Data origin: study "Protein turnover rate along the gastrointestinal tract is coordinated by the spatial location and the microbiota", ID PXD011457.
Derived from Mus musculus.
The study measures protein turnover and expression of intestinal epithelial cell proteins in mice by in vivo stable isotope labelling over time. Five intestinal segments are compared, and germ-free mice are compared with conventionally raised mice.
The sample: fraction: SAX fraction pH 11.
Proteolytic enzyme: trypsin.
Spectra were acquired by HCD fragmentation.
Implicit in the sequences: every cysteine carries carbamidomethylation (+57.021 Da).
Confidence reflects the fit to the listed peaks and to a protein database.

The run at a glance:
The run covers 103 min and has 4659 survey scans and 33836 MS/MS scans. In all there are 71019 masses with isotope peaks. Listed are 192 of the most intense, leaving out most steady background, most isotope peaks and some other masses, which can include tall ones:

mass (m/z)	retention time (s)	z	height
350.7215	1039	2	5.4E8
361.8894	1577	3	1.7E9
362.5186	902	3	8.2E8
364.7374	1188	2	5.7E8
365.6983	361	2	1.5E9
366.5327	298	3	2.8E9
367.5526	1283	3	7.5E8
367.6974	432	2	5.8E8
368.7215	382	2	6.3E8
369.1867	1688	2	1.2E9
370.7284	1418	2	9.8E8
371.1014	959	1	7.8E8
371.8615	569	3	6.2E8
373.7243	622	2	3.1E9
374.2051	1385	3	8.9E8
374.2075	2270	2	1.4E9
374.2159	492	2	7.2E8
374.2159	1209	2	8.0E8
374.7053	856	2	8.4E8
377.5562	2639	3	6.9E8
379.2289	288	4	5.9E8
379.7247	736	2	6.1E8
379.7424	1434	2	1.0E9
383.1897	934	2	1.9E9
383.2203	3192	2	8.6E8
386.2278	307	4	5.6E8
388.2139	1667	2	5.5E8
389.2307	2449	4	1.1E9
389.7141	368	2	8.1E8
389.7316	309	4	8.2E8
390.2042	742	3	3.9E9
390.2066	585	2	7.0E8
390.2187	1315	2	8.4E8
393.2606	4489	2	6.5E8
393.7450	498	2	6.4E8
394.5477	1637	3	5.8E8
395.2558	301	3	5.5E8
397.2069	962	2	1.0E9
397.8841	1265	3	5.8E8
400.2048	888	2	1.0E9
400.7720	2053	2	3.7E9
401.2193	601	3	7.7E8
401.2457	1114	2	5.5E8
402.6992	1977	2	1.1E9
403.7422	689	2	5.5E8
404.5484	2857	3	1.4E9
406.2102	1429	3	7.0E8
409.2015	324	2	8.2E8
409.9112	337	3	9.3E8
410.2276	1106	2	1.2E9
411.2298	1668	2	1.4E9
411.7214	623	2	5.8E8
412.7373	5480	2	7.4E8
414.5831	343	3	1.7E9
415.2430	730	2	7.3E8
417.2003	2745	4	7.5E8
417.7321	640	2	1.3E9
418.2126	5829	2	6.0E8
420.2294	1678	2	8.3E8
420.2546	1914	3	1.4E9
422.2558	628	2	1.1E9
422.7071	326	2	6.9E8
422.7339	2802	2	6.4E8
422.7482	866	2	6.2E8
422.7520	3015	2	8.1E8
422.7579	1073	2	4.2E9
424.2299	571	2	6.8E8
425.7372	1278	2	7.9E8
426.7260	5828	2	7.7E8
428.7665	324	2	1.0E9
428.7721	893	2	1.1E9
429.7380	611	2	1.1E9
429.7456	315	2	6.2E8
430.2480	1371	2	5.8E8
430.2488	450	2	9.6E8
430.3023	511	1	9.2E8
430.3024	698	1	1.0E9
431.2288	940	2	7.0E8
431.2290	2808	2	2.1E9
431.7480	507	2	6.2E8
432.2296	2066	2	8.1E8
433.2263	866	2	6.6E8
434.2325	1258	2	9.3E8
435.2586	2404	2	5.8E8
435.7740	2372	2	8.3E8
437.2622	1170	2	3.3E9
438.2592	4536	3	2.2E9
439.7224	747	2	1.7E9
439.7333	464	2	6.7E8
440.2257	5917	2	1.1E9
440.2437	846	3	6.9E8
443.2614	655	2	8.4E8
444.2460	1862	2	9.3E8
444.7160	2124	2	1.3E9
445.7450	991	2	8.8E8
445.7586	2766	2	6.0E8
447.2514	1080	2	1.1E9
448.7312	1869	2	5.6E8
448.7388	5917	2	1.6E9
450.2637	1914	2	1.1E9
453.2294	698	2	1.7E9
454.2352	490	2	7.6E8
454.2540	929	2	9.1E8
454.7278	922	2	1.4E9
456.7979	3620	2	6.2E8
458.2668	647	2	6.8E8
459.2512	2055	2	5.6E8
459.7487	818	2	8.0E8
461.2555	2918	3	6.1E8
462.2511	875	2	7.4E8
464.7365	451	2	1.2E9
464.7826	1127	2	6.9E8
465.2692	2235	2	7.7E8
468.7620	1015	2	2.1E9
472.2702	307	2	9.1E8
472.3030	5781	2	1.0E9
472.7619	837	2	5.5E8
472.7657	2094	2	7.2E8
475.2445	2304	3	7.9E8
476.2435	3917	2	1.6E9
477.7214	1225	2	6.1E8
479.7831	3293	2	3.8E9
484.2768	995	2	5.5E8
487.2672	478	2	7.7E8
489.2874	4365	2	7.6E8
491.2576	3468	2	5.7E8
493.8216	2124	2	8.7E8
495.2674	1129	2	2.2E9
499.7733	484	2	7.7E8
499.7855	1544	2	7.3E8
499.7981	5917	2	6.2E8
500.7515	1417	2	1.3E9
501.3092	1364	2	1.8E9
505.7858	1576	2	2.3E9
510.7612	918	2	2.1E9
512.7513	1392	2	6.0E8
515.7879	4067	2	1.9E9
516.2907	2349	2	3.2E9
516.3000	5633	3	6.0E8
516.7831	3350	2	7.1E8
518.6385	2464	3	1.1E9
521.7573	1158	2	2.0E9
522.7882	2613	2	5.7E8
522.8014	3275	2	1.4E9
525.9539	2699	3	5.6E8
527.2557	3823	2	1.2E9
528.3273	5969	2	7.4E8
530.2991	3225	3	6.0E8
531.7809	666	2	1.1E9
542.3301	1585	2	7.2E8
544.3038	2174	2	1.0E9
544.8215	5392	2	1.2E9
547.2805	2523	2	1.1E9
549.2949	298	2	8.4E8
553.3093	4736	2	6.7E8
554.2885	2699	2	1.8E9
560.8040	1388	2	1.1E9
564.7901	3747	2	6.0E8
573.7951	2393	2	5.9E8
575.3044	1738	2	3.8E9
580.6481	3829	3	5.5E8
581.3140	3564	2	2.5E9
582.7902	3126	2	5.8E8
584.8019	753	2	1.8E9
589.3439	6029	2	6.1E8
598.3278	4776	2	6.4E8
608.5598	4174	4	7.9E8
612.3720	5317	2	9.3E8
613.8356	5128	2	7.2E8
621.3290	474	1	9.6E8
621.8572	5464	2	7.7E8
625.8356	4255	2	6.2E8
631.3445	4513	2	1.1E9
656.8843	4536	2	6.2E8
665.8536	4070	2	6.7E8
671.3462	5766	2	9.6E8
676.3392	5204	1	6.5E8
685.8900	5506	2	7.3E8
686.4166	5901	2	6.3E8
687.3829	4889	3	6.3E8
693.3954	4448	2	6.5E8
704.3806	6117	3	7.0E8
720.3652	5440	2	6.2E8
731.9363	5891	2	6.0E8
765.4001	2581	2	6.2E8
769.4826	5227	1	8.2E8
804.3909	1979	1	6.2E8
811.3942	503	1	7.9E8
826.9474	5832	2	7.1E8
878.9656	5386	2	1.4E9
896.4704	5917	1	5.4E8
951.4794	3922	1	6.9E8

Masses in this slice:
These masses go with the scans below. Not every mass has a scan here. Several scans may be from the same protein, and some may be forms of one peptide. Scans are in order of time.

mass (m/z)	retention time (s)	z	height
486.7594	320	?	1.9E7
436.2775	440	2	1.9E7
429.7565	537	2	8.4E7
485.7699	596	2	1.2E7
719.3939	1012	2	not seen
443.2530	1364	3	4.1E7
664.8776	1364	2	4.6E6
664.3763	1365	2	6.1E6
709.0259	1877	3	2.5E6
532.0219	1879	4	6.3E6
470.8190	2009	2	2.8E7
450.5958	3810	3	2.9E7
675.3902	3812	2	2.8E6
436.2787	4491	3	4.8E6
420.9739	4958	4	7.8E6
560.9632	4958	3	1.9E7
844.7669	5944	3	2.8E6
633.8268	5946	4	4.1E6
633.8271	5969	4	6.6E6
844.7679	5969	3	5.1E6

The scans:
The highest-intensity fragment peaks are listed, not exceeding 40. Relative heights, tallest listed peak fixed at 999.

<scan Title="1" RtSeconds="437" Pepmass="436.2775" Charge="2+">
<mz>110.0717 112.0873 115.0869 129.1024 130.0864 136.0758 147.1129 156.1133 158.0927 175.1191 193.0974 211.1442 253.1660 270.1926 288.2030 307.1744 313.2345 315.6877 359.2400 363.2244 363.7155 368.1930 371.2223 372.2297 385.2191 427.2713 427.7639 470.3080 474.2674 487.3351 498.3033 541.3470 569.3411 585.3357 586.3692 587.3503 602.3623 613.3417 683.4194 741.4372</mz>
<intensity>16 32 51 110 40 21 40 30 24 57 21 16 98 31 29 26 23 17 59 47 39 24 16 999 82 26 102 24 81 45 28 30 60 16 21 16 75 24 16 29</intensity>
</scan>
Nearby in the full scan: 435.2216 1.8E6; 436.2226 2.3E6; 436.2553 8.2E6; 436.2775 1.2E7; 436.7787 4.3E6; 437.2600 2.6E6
Sequence: LRDIARK - 95%
Protein: 4-aminobutyrate aminotransferase, mitochondrial (Abat, P61922)
What each peak is:
147.1129: y(1)
487.3351: y(4)
602.3623: y(5)
270.1926: b(2)
385.2191: b(3)
498.3033: b(4)
569.3411: b(5)
363.2244: b(6)++
129.1024: y(1)-H2O
130.0864: y(1)-NH3
470.3080: y(4)-NH3
585.3357: y(5)-NH3
741.4372: y(6)-NH3
371.2223: y(6)-NH3++
253.1660: b(2)-NH3
368.1930: b(3)-NH3
541.3470: a(5)
427.2713: p-H2O++
427.7639: p-NH3++
112.0873: immonium R-NH3

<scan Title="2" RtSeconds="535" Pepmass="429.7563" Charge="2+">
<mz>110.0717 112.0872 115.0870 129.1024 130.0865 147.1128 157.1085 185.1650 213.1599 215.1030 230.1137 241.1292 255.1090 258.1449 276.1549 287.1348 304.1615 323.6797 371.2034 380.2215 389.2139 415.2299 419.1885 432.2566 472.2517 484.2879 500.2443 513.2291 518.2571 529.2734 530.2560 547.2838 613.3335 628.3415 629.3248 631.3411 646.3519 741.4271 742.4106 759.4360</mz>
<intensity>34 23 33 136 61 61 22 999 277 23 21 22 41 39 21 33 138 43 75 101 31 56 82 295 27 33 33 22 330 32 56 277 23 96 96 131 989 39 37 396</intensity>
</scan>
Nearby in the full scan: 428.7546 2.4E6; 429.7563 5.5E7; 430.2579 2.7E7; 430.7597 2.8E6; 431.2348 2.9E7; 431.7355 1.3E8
Sequence: VLVDREK - 99%
Protein: Leucine-rich PPR motif-containing protein, mitochondrial (Lrpprc, Q6PB66)
What each peak is:
147.1128: y(1)
276.1549: y(2)
432.2566: y(3)
547.2838: y(4)
646.3519: y(5)
323.6797: y(5)++
759.4360: y(6)
380.2215: y(6)++
213.1599: b(2)
129.1024: y(1)-H2O
130.0865: y(1)-NH3
258.1449: y(2)-H2O
415.2299: y(3)-NH3
529.2734: y(4)-H2O
530.2560: y(4)-NH3
628.3415: y(5)-H2O
629.3248: y(5)-NH3
741.4271: y(6)-H2O
742.4106: y(6)-NH3
185.1650: a(2)
215.1030: internal-VD
371.2034: internal-VDR
484.2879: internal-LVDR
500.2443: internal-VDRE
112.0872: immonium R-NH3

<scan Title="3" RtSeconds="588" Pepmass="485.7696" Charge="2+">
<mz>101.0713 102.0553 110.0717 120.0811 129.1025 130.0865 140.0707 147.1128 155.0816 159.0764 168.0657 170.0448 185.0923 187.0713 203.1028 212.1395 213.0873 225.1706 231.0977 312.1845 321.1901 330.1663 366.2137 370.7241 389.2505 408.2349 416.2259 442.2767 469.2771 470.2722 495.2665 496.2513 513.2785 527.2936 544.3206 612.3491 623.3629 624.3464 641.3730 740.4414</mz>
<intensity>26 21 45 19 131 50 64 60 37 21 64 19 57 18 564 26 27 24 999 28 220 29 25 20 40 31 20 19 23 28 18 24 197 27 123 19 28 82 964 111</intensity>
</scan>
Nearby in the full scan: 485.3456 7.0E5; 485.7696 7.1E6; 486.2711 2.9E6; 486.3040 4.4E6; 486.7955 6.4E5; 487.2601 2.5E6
Sequence: TEVPGPRSK - 99%
Protein: 4-aminobutyrate aminotransferase, mitochondrial (Abat, P61922)
What each peak is:
147.1128: y(1)
544.3206: y(5)
641.3730: y(6)
321.1901: y(6)++
740.4414: y(7)
370.7241: y(7)++
231.0977: b(2)
330.1663: b(3)
129.1025: y(1)-H2O
130.0865: y(1)-NH3
470.2722: y(4)-NH3
527.2936: y(5)-NH3
623.3629: y(6)-H2O
624.3464: y(6)-NH3
312.1845: y(6)-H2O++
213.0873: b(2)-H2O
203.1028: a(2)
155.0816: internal-PG
408.2349: internal-PGPR
495.2665: internal-PGPRS
102.0553: immonium E

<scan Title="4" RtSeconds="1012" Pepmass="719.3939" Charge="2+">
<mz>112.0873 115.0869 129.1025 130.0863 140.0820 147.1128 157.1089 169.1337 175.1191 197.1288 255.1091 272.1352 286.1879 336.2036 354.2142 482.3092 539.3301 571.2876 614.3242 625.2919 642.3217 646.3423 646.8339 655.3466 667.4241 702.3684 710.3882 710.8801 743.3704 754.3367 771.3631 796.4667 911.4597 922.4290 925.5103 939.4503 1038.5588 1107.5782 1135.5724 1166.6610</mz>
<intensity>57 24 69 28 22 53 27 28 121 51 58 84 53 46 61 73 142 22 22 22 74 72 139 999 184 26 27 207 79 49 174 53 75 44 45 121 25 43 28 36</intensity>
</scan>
Sequence: RDLQEEPAPVRK - 99%
Protein: Leucine-rich PPR motif-containing protein, mitochondrial (Lrpprc, Q6PB66)
What each peak is:
147.1128: y(1)
667.4241: y(6)
796.4667: y(7)
925.5103: y(8)
1166.6610: y(10)
272.1352: b(2)
642.3217: b(5)
771.3631: b(6)
939.4503: b(8)
1135.5724: b(10)
646.3423: b(11)++
129.1025: y(1)-H2O
130.0863: y(1)-NH3
286.1879: y(2)-NH3
482.3092: y(4)-NH3
255.1091: b(2)-NH3
625.2919: b(5)-NH3
754.3367: b(6)-NH3
922.4290: b(8)-NH3
614.3242: a(5)
743.3704: a(6)
911.4597: a(8)
1107.5782: a(10)
710.3882: p-H2O++
710.8801: p-NH3++
169.1337: internal-PV-CO
197.1288: internal-PV
112.0873: immonium R-NH3

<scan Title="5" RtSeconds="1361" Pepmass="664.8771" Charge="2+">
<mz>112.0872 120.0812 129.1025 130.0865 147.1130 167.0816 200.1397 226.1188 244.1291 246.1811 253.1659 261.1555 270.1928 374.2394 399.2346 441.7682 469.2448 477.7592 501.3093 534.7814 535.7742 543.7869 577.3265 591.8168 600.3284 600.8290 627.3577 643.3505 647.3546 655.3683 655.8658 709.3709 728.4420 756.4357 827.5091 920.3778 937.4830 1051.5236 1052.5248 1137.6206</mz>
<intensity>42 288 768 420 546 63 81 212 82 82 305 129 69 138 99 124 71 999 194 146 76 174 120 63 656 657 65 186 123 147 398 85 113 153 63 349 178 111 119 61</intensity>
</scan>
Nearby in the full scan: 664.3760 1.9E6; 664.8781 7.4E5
Sequence: IRENRGLDNLK selected as M+1 - 99%
Protein: Hexokinase-2 (Hk2, O08528)
What each peak is:
147.1130: y(1)
374.2394: y(3)
270.1928: b(2)
399.2346: b(3)
477.7592: b(8)++
534.7814: b(9)++
129.1025: y(1)-H2O
130.0865: y(1)-NH3
253.1659: b(2)-NH3
709.3709: b(6)-NH3
937.4830: b(8)-NH3
469.2448: b(8)-NH3++
1051.5236: b(9)-NH3
655.3683: p-H2O++
655.8658: p-NH3++
112.0872: immonium R-NH3
1052.5248: b(9)-NH3 M+1

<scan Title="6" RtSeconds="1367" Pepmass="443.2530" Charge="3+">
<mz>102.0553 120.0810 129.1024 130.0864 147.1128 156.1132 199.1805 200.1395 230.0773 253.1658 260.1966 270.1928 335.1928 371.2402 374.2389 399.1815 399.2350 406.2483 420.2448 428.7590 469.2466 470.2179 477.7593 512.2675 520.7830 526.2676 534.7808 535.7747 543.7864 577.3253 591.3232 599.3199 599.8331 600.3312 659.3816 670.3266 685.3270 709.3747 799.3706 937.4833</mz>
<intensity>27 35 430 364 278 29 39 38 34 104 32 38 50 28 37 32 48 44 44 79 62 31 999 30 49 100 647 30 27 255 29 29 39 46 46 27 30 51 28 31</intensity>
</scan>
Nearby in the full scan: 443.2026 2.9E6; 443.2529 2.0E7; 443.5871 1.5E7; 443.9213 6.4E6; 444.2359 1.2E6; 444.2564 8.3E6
Sequence: IRENRGLDNLK - 99%
Protein: Hexokinase-2 (Hk2, O08528)
What each peak is:
147.1128: y(1)
260.1966: y(2)
374.2389: y(3)
270.1928: b(2)
399.2350: b(3)
335.1928: b(5)++
420.2448: b(7)++
477.7593: b(8)++
534.7808: b(9)++
591.3232: b(10)++
129.1024: y(1)-H2O
130.0864: y(1)-NH3
520.7830: y(9)-H2O++
599.3199: y(10)-NH3++
253.1658: b(2)-NH3
709.3747: b(6)-NH3
937.4833: b(8)-NH3
469.2466: b(8)-NH3++
526.2676: b(9)-NH3++
371.2402: a(3)
230.0773: internal-DN
102.0553: immonium E

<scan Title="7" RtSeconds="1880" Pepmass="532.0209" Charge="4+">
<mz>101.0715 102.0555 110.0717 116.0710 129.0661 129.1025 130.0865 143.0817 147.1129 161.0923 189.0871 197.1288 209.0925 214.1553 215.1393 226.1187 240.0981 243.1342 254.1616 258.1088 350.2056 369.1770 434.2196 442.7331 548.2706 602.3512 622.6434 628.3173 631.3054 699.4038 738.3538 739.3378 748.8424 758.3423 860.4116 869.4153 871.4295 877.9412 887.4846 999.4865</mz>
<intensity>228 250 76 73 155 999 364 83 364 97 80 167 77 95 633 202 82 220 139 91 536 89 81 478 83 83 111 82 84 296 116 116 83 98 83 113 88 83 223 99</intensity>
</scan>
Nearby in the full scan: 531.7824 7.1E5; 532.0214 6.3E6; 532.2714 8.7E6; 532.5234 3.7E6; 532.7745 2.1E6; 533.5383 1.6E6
Sequence: LEQLGSREAGAEPRPESGNK - 90%
Protein: Alpha-1,2-mannosyltransferase ALG9 (Alg9, Q8VDI9)
What each peak is:
147.1129: y(1)
631.3054: y(6)
442.7331: y(8)++
877.9412: y(17)++
628.3173: y(18)+++
243.1342: b(2)
129.1025: y(1)-H2O
130.0865: y(1)-NH3
434.2196: y(8)-NH3++
548.2706: b(11)-NH3++
215.1393: a(2)
240.0981: internal-EAG-H2O
258.1088: internal-EAG
101.0715: immonium Q
102.0555: immonium E

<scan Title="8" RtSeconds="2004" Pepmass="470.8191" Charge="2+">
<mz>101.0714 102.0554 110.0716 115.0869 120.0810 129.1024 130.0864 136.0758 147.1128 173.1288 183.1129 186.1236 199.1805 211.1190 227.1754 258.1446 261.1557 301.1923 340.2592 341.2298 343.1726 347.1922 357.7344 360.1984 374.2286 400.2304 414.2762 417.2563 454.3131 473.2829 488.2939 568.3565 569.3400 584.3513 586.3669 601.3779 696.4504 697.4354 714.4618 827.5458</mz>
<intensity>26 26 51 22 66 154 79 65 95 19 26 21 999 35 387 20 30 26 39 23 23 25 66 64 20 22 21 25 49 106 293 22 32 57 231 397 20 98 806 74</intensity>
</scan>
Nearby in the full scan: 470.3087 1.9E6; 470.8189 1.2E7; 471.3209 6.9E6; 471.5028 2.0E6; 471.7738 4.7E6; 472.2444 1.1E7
Sequence: LILIARNK - 99%
Protein: 4-aminobutyrate aminotransferase, mitochondrial (Abat, P61922)
What each peak is:
147.1128: y(1)
261.1557: y(2)
417.2563: y(3)
488.2939: y(4)
601.3779: y(5)
301.1923: y(5)++
714.4618: y(6)
357.7344: y(6)++
827.5458: y(7)
414.2762: y(7)++
227.1754: b(2)
340.2592: b(3)
129.1024: y(1)-H2O
130.0864: y(1)-NH3
400.2304: y(3)-NH3
584.3513: y(5)-NH3
697.4354: y(6)-NH3
199.1805: a(2)
341.2298: internal-IAR
454.3131: internal-LIAR

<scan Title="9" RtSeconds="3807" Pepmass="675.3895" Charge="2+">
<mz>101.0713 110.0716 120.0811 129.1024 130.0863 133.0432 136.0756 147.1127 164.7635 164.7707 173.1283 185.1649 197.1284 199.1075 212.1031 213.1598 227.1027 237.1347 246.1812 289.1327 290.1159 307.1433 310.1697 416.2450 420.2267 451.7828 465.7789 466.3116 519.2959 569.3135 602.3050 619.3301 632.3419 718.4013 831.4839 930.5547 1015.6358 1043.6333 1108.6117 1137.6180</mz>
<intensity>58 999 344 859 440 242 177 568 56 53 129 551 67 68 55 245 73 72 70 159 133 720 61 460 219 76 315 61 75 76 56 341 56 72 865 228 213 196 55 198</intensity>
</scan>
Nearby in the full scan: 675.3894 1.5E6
Sequence: VLPRIHDVLCK - 99%
Protein: Leucine-rich PPR motif-containing protein, mitochondrial (Lrpprc, Q6PB66)
What each peak is:
147.1127: y(1)
307.1433: y(2)
420.2267: y(3)
519.2959: y(4)
1137.6180: y(9)
569.3135: y(9)++
213.1598: b(2)
466.3116: b(4)
831.4839: b(7)
416.2450: b(7)++
930.5547: b(8)
465.7789: b(8)++
1043.6333: b(9)
129.1024: y(1)-H2O
130.0863: y(1)-NH3
289.1327: y(2)-H2O
290.1159: y(2)-NH3
185.1649: a(2)
1015.6358: a(9)
619.3301: internal-PRIHD
718.4013: internal-PRIHDV
110.0716: immonium H
133.0432: immonium C(cam)

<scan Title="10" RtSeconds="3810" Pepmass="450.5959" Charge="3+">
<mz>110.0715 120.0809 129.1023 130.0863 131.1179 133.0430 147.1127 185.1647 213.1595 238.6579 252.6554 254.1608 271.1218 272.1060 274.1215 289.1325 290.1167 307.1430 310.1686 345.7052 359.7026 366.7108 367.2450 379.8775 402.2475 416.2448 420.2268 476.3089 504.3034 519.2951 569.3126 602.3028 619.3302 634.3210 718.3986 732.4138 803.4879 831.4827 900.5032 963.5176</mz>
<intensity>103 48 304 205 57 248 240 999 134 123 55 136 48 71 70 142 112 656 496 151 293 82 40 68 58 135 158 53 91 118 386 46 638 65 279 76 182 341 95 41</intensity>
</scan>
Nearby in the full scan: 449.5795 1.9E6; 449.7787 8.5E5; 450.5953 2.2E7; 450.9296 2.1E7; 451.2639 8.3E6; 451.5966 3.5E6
The same neutral mass as scan 9, in a different charge state and at about the same time. The peaks in common include that scan's b(2), b(7), b(7)++, y(1), y(2), y(3), y(4) and y(9)++.
Sequence: VLPRIHDVLCK - 99%
Protein: Leucine-rich PPR motif-containing protein, mitochondrial (Lrpprc, Q6PB66)
What each peak is:
147.1127: y(1)
307.1430: y(2)
420.2268: y(3)
519.2951: y(4)
634.3210: y(5)
569.3126: y(9)++
379.8775: y(9)+++
213.1595: b(2)
831.4827: b(7)
416.2448: b(7)++
129.1023: y(1)-H2O
130.0863: y(1)-NH3
289.1325: y(2)-H2O
290.1167: y(2)-NH3
185.1647: a(2)
803.4879: a(7)
254.1608: internal-PR
274.1215: internal-LC
367.2450: internal-LPR
504.3034: internal-PRIH
619.3302: internal-PRIHD
718.3986: internal-PRIHDV
110.0715: immonium H
133.0430: immonium C(cam)

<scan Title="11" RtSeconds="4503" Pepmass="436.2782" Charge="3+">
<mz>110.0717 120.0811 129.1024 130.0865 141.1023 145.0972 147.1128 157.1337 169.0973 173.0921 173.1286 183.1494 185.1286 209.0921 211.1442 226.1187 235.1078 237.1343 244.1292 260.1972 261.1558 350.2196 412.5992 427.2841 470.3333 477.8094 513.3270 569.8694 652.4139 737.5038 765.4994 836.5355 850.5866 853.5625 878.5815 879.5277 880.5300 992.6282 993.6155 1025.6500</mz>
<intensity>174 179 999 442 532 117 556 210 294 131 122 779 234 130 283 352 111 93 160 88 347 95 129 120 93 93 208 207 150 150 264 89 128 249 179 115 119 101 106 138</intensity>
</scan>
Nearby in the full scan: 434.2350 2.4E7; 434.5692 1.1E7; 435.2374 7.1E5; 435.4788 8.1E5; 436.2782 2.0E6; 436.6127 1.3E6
Sequence: APLATPRLLINK - 99%
Protein: NAD-dependent protein deacetylase sirtuin-2 (Sirt2, Q8VDQ8)
What each peak is:
147.1128: y(1)
261.1558: y(2)
853.5625: y(7)
427.2841: y(7)++
477.8094: y(8)++
1025.6500: y(9)
513.3270: y(9)++
569.8694: y(10)++
412.5992: y(11)+++
169.0973: b(2)
129.1024: y(1)-H2O
130.0865: y(1)-NH3
244.1292: y(2)-NH3
836.5355: y(7)-NH3
141.1023: a(2)

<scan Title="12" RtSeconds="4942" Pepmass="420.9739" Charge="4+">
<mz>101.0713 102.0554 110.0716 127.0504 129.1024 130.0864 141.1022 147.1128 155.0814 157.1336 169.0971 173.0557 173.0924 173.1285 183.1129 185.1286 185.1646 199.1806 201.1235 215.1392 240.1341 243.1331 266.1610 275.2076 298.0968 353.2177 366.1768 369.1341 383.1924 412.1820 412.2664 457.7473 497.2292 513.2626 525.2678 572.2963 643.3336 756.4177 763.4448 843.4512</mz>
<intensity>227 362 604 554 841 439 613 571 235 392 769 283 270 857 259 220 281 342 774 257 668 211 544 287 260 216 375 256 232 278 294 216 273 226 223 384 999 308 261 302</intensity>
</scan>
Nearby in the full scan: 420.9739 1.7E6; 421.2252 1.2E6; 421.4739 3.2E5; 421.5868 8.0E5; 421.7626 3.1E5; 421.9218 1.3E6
Sequence: GDLPAALEASIACHKK - 99%
Protein: Leucine-rich PPR motif-containing protein, mitochondrial (Lrpprc, Q6PB66)
What each peak is:
147.1128: y(1)
275.2076: y(2)
412.2664: y(3)
572.2963: y(4)
643.3336: y(5)
756.4177: y(6)
843.4512: y(7)
457.7473: y(8)++
173.0557: b(2)
383.1924: b(4)
525.2678: b(6)
129.1024: y(1)-H2O
130.0864: y(1)-NH3
513.2626: y(9)-H2O++
240.1341: internal-PAA
353.2177: internal-LPAA
369.1341: internal-ACH
497.2292: internal-ACHK
102.0554: immonium E
110.0716: immonium H

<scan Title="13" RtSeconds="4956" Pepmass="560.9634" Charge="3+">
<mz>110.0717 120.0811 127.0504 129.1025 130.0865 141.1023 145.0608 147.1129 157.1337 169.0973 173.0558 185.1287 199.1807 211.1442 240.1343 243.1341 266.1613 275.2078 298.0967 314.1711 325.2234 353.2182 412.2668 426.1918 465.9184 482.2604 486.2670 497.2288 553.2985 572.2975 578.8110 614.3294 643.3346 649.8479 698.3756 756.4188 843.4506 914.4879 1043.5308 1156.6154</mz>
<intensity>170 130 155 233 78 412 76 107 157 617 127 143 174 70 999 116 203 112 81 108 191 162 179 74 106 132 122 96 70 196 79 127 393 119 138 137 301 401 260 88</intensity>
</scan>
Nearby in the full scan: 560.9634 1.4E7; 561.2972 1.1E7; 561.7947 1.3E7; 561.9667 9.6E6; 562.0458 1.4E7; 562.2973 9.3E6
The same neutral mass as scan 12, in a different charge state and at about the same time. Recurring here: scan 12's b(2), y(1), y(2), y(3), y(4), y(5), y(6) and y(7).
Sequence: GDLPAALEASIACHKK - 99%
Protein: Leucine-rich PPR motif-containing protein, mitochondrial (Lrpprc, Q6PB66)
What each peak is:
147.1129: y(1)
275.2078: y(2)
412.2668: y(3)
572.2975: y(4)
643.3346: y(5)
756.4188: y(6)
843.4506: y(7)
914.4879: y(8)
1043.5308: y(9)
1156.6154: y(10)
578.8110: y(10)++
614.3294: y(11)++
649.8479: y(12)++
698.3756: y(13)++
465.9184: y(13)+++
173.0558: b(2)
129.1025: y(1)-H2O
130.0865: y(1)-NH3
145.0608: a(2)
141.1023: internal-PA-CO
157.1337: internal-AL-CO
169.0973: internal-PA
185.1287: internal-AL
211.1442: internal-LP
240.1343: internal-PAA
243.1341: internal-LE
266.1613: internal-HK
298.0967: internal-CH
314.1711: internal-ALE
353.2182: internal-LPAA
426.1918: internal-CHK
482.2604: internal-PAALE
497.2288: internal-ACHK
553.2985: internal-PAALEA
110.0717: immonium H

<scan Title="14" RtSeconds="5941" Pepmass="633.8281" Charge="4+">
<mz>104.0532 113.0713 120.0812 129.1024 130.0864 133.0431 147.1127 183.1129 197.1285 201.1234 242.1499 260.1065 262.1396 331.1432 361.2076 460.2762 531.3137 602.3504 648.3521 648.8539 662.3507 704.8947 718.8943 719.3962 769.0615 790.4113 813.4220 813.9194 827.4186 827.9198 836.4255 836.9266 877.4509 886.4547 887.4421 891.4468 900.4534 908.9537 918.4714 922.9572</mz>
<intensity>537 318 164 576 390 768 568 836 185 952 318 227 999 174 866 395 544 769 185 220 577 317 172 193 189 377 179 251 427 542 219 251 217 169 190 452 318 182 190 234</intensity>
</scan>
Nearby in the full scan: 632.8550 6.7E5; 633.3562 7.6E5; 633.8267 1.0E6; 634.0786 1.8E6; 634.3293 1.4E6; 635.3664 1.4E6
Sequence: EVCTVVARRAAQLCGAGMAAVVDK - 90%
Protein: Hexokinase-2 (Hk2, O08528)
What each peak is:
147.1127: y(1)
262.1396: y(2)
361.2076: y(3)
460.2762: y(4)
531.3137: y(5)
602.3504: y(6)
790.4113: y(8)
918.4714: y(10)
836.4255: b(15)++
900.4534: b(17)++
129.1024: y(1)-H2O
130.0864: y(1)-NH3
662.3507: b(12)-H2O++
718.8943: b(13)-H2O++
827.4186: b(15)-H2O++
891.4468: b(17)-H2O++
201.1234: a(2)
242.1499: internal-QL
260.1065: internal-VC
331.1432: internal-LCG
104.0532: immonium M
133.0431: immonium C(cam)
719.3962: b(13)-H2O++ M+1
827.9198: b(15)-H2O++ M+1
836.9266: b(15)++ M+1

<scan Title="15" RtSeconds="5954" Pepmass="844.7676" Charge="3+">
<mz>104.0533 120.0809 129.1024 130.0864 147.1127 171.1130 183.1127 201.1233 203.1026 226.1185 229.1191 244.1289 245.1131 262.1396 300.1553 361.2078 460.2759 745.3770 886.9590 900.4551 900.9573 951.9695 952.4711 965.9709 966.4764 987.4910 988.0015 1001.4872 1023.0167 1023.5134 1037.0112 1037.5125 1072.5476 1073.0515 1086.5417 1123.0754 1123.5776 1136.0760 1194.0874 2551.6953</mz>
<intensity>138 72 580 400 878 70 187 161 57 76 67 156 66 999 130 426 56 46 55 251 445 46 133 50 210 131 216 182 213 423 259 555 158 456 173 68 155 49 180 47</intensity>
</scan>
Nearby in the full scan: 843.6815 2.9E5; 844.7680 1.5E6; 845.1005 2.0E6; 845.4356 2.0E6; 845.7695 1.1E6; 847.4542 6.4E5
The same neutral mass as scan 14, at another charge and at about the same time. The peaks in common include that scan's b(17)++, y(1), y(2), y(3) and y(4).
Sequence: EVCTVVARRAAQLCGAGMAAVVDK - 90%
Protein: Hexokinase-2 (Hk2, O08528)
What each peak is:
147.1127: y(1)
262.1396: y(2)
361.2078: y(3)
460.2759: y(4)
229.1191: b(2)
900.4551: b(17)++
965.9709: b(18)++
1001.4872: b(19)++
1037.0112: b(20)++
1086.5417: b(21)++
1136.0760: b(22)++
129.1024: y(1)-H2O
130.0864: y(1)-NH3
244.1289: y(2)-H2O
245.1131: y(2)-NH3
201.1233: a(2)
171.1130: internal-VA
104.0533: immonium M
900.9573: b(17)++ M+1
1037.5125: b(20)++ M+1

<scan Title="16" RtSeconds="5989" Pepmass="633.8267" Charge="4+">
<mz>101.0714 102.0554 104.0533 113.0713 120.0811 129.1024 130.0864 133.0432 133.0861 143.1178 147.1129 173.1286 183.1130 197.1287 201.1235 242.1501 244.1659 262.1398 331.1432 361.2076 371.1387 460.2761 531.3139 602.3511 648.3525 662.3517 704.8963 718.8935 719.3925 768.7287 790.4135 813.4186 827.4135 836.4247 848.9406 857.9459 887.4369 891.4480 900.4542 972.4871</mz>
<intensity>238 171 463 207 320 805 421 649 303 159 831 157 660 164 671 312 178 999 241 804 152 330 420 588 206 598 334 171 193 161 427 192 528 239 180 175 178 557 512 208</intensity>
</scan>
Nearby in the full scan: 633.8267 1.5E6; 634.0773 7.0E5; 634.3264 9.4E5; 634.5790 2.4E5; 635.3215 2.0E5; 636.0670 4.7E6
Same neutral mass as scan 15, in a different charge state. Recurring here: scan 15's b(17)++, y(1), y(2), y(3) and y(4).
Sequence: EVCTVVARRAAQLCGAGMAAVVDK - 90%
Protein: Hexokinase-2 (Hk2, O08528)
What each peak is:
147.1129: y(1)
262.1398: y(2)
361.2076: y(3)
460.2761: y(4)
531.3139: y(5)
602.3511: y(6)
790.4135: y(8)
768.7287: y(22)+++
836.4247: b(15)++
900.4542: b(17)++
129.1024: y(1)-H2O
130.0864: y(1)-NH3
371.1387: b(3)-H2O
662.3517: b(12)-H2O++
718.8935: b(13)-H2O++
719.3925: b(13)-NH3++
827.4135: b(15)-H2O++
891.4480: b(17)-H2O++
102.0554: a(1)
201.1235: a(2)
242.1501: internal-QL
331.1432: internal-LCG
101.0714: immonium Q
104.0533: immonium M
133.0432: immonium C(cam)

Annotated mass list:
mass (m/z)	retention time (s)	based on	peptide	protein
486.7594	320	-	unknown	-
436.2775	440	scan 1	LRDIARK	Abat
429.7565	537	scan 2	VLVDREK	Lrpprc
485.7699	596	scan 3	TEVPGPRSK	Abat
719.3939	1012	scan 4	RDLQEEPAPVRK	Lrpprc
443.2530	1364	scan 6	IRENRGLDNLK	Hk2
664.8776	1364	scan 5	IRENRGLDNLK selected as M+1	Hk2
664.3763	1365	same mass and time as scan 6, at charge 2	IRENRGLDNLK	Hk2
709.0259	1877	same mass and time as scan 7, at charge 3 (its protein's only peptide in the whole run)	LEQLGSREAGAEPRPESGNK	Alg9 (rests on one peptide)
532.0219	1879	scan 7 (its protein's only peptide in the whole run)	LEQLGSREAGAEPRPESGNK	Alg9 (rests on one peptide)
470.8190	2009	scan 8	LILIARNK	Abat
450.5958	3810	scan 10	VLPRIHDVLCK	Lrpprc
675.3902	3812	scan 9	VLPRIHDVLCK	Lrpprc
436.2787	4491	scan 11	APLATPRLLINK	Sirt2
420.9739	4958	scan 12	GDLPAALEASIACHKK	Lrpprc
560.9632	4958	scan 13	GDLPAALEASIACHKK	Lrpprc
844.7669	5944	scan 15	EVCTVVARRAAQLCGAGMAAVVDK	Hk2
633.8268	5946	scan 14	EVCTVVARRAAQLCGAGMAAVVDK	Hk2
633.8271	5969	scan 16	EVCTVVARRAAQLCGAGMAAVVDK	Hk2
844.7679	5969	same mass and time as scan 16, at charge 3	EVCTVVARRAAQLCGAGMAAVVDK	Hk2

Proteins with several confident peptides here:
- Scans 1, 3 and 8: 3 peptides of 4-aminobutyrate aminotransferase, mitochondrial (Abat, P61922). These scans cover residues 48-56, 312-318 and 453-460 of its 500 residues.
- Scans 2, 4, 9, 10, 12 and 13: 4 peptides of Leucine-rich PPR motif-containing protein, mitochondrial (Lrpprc, Q6PB66). These scans cover residues 66-77, 643-649, 835-850 and 853-863 of its 1392 residues.
- Scans 5, 6, 14, 15 and 16: 2 peptides of Hexokinase-2 (Hk2, O08528). These scans cover residues 821-855 of its 917 residues.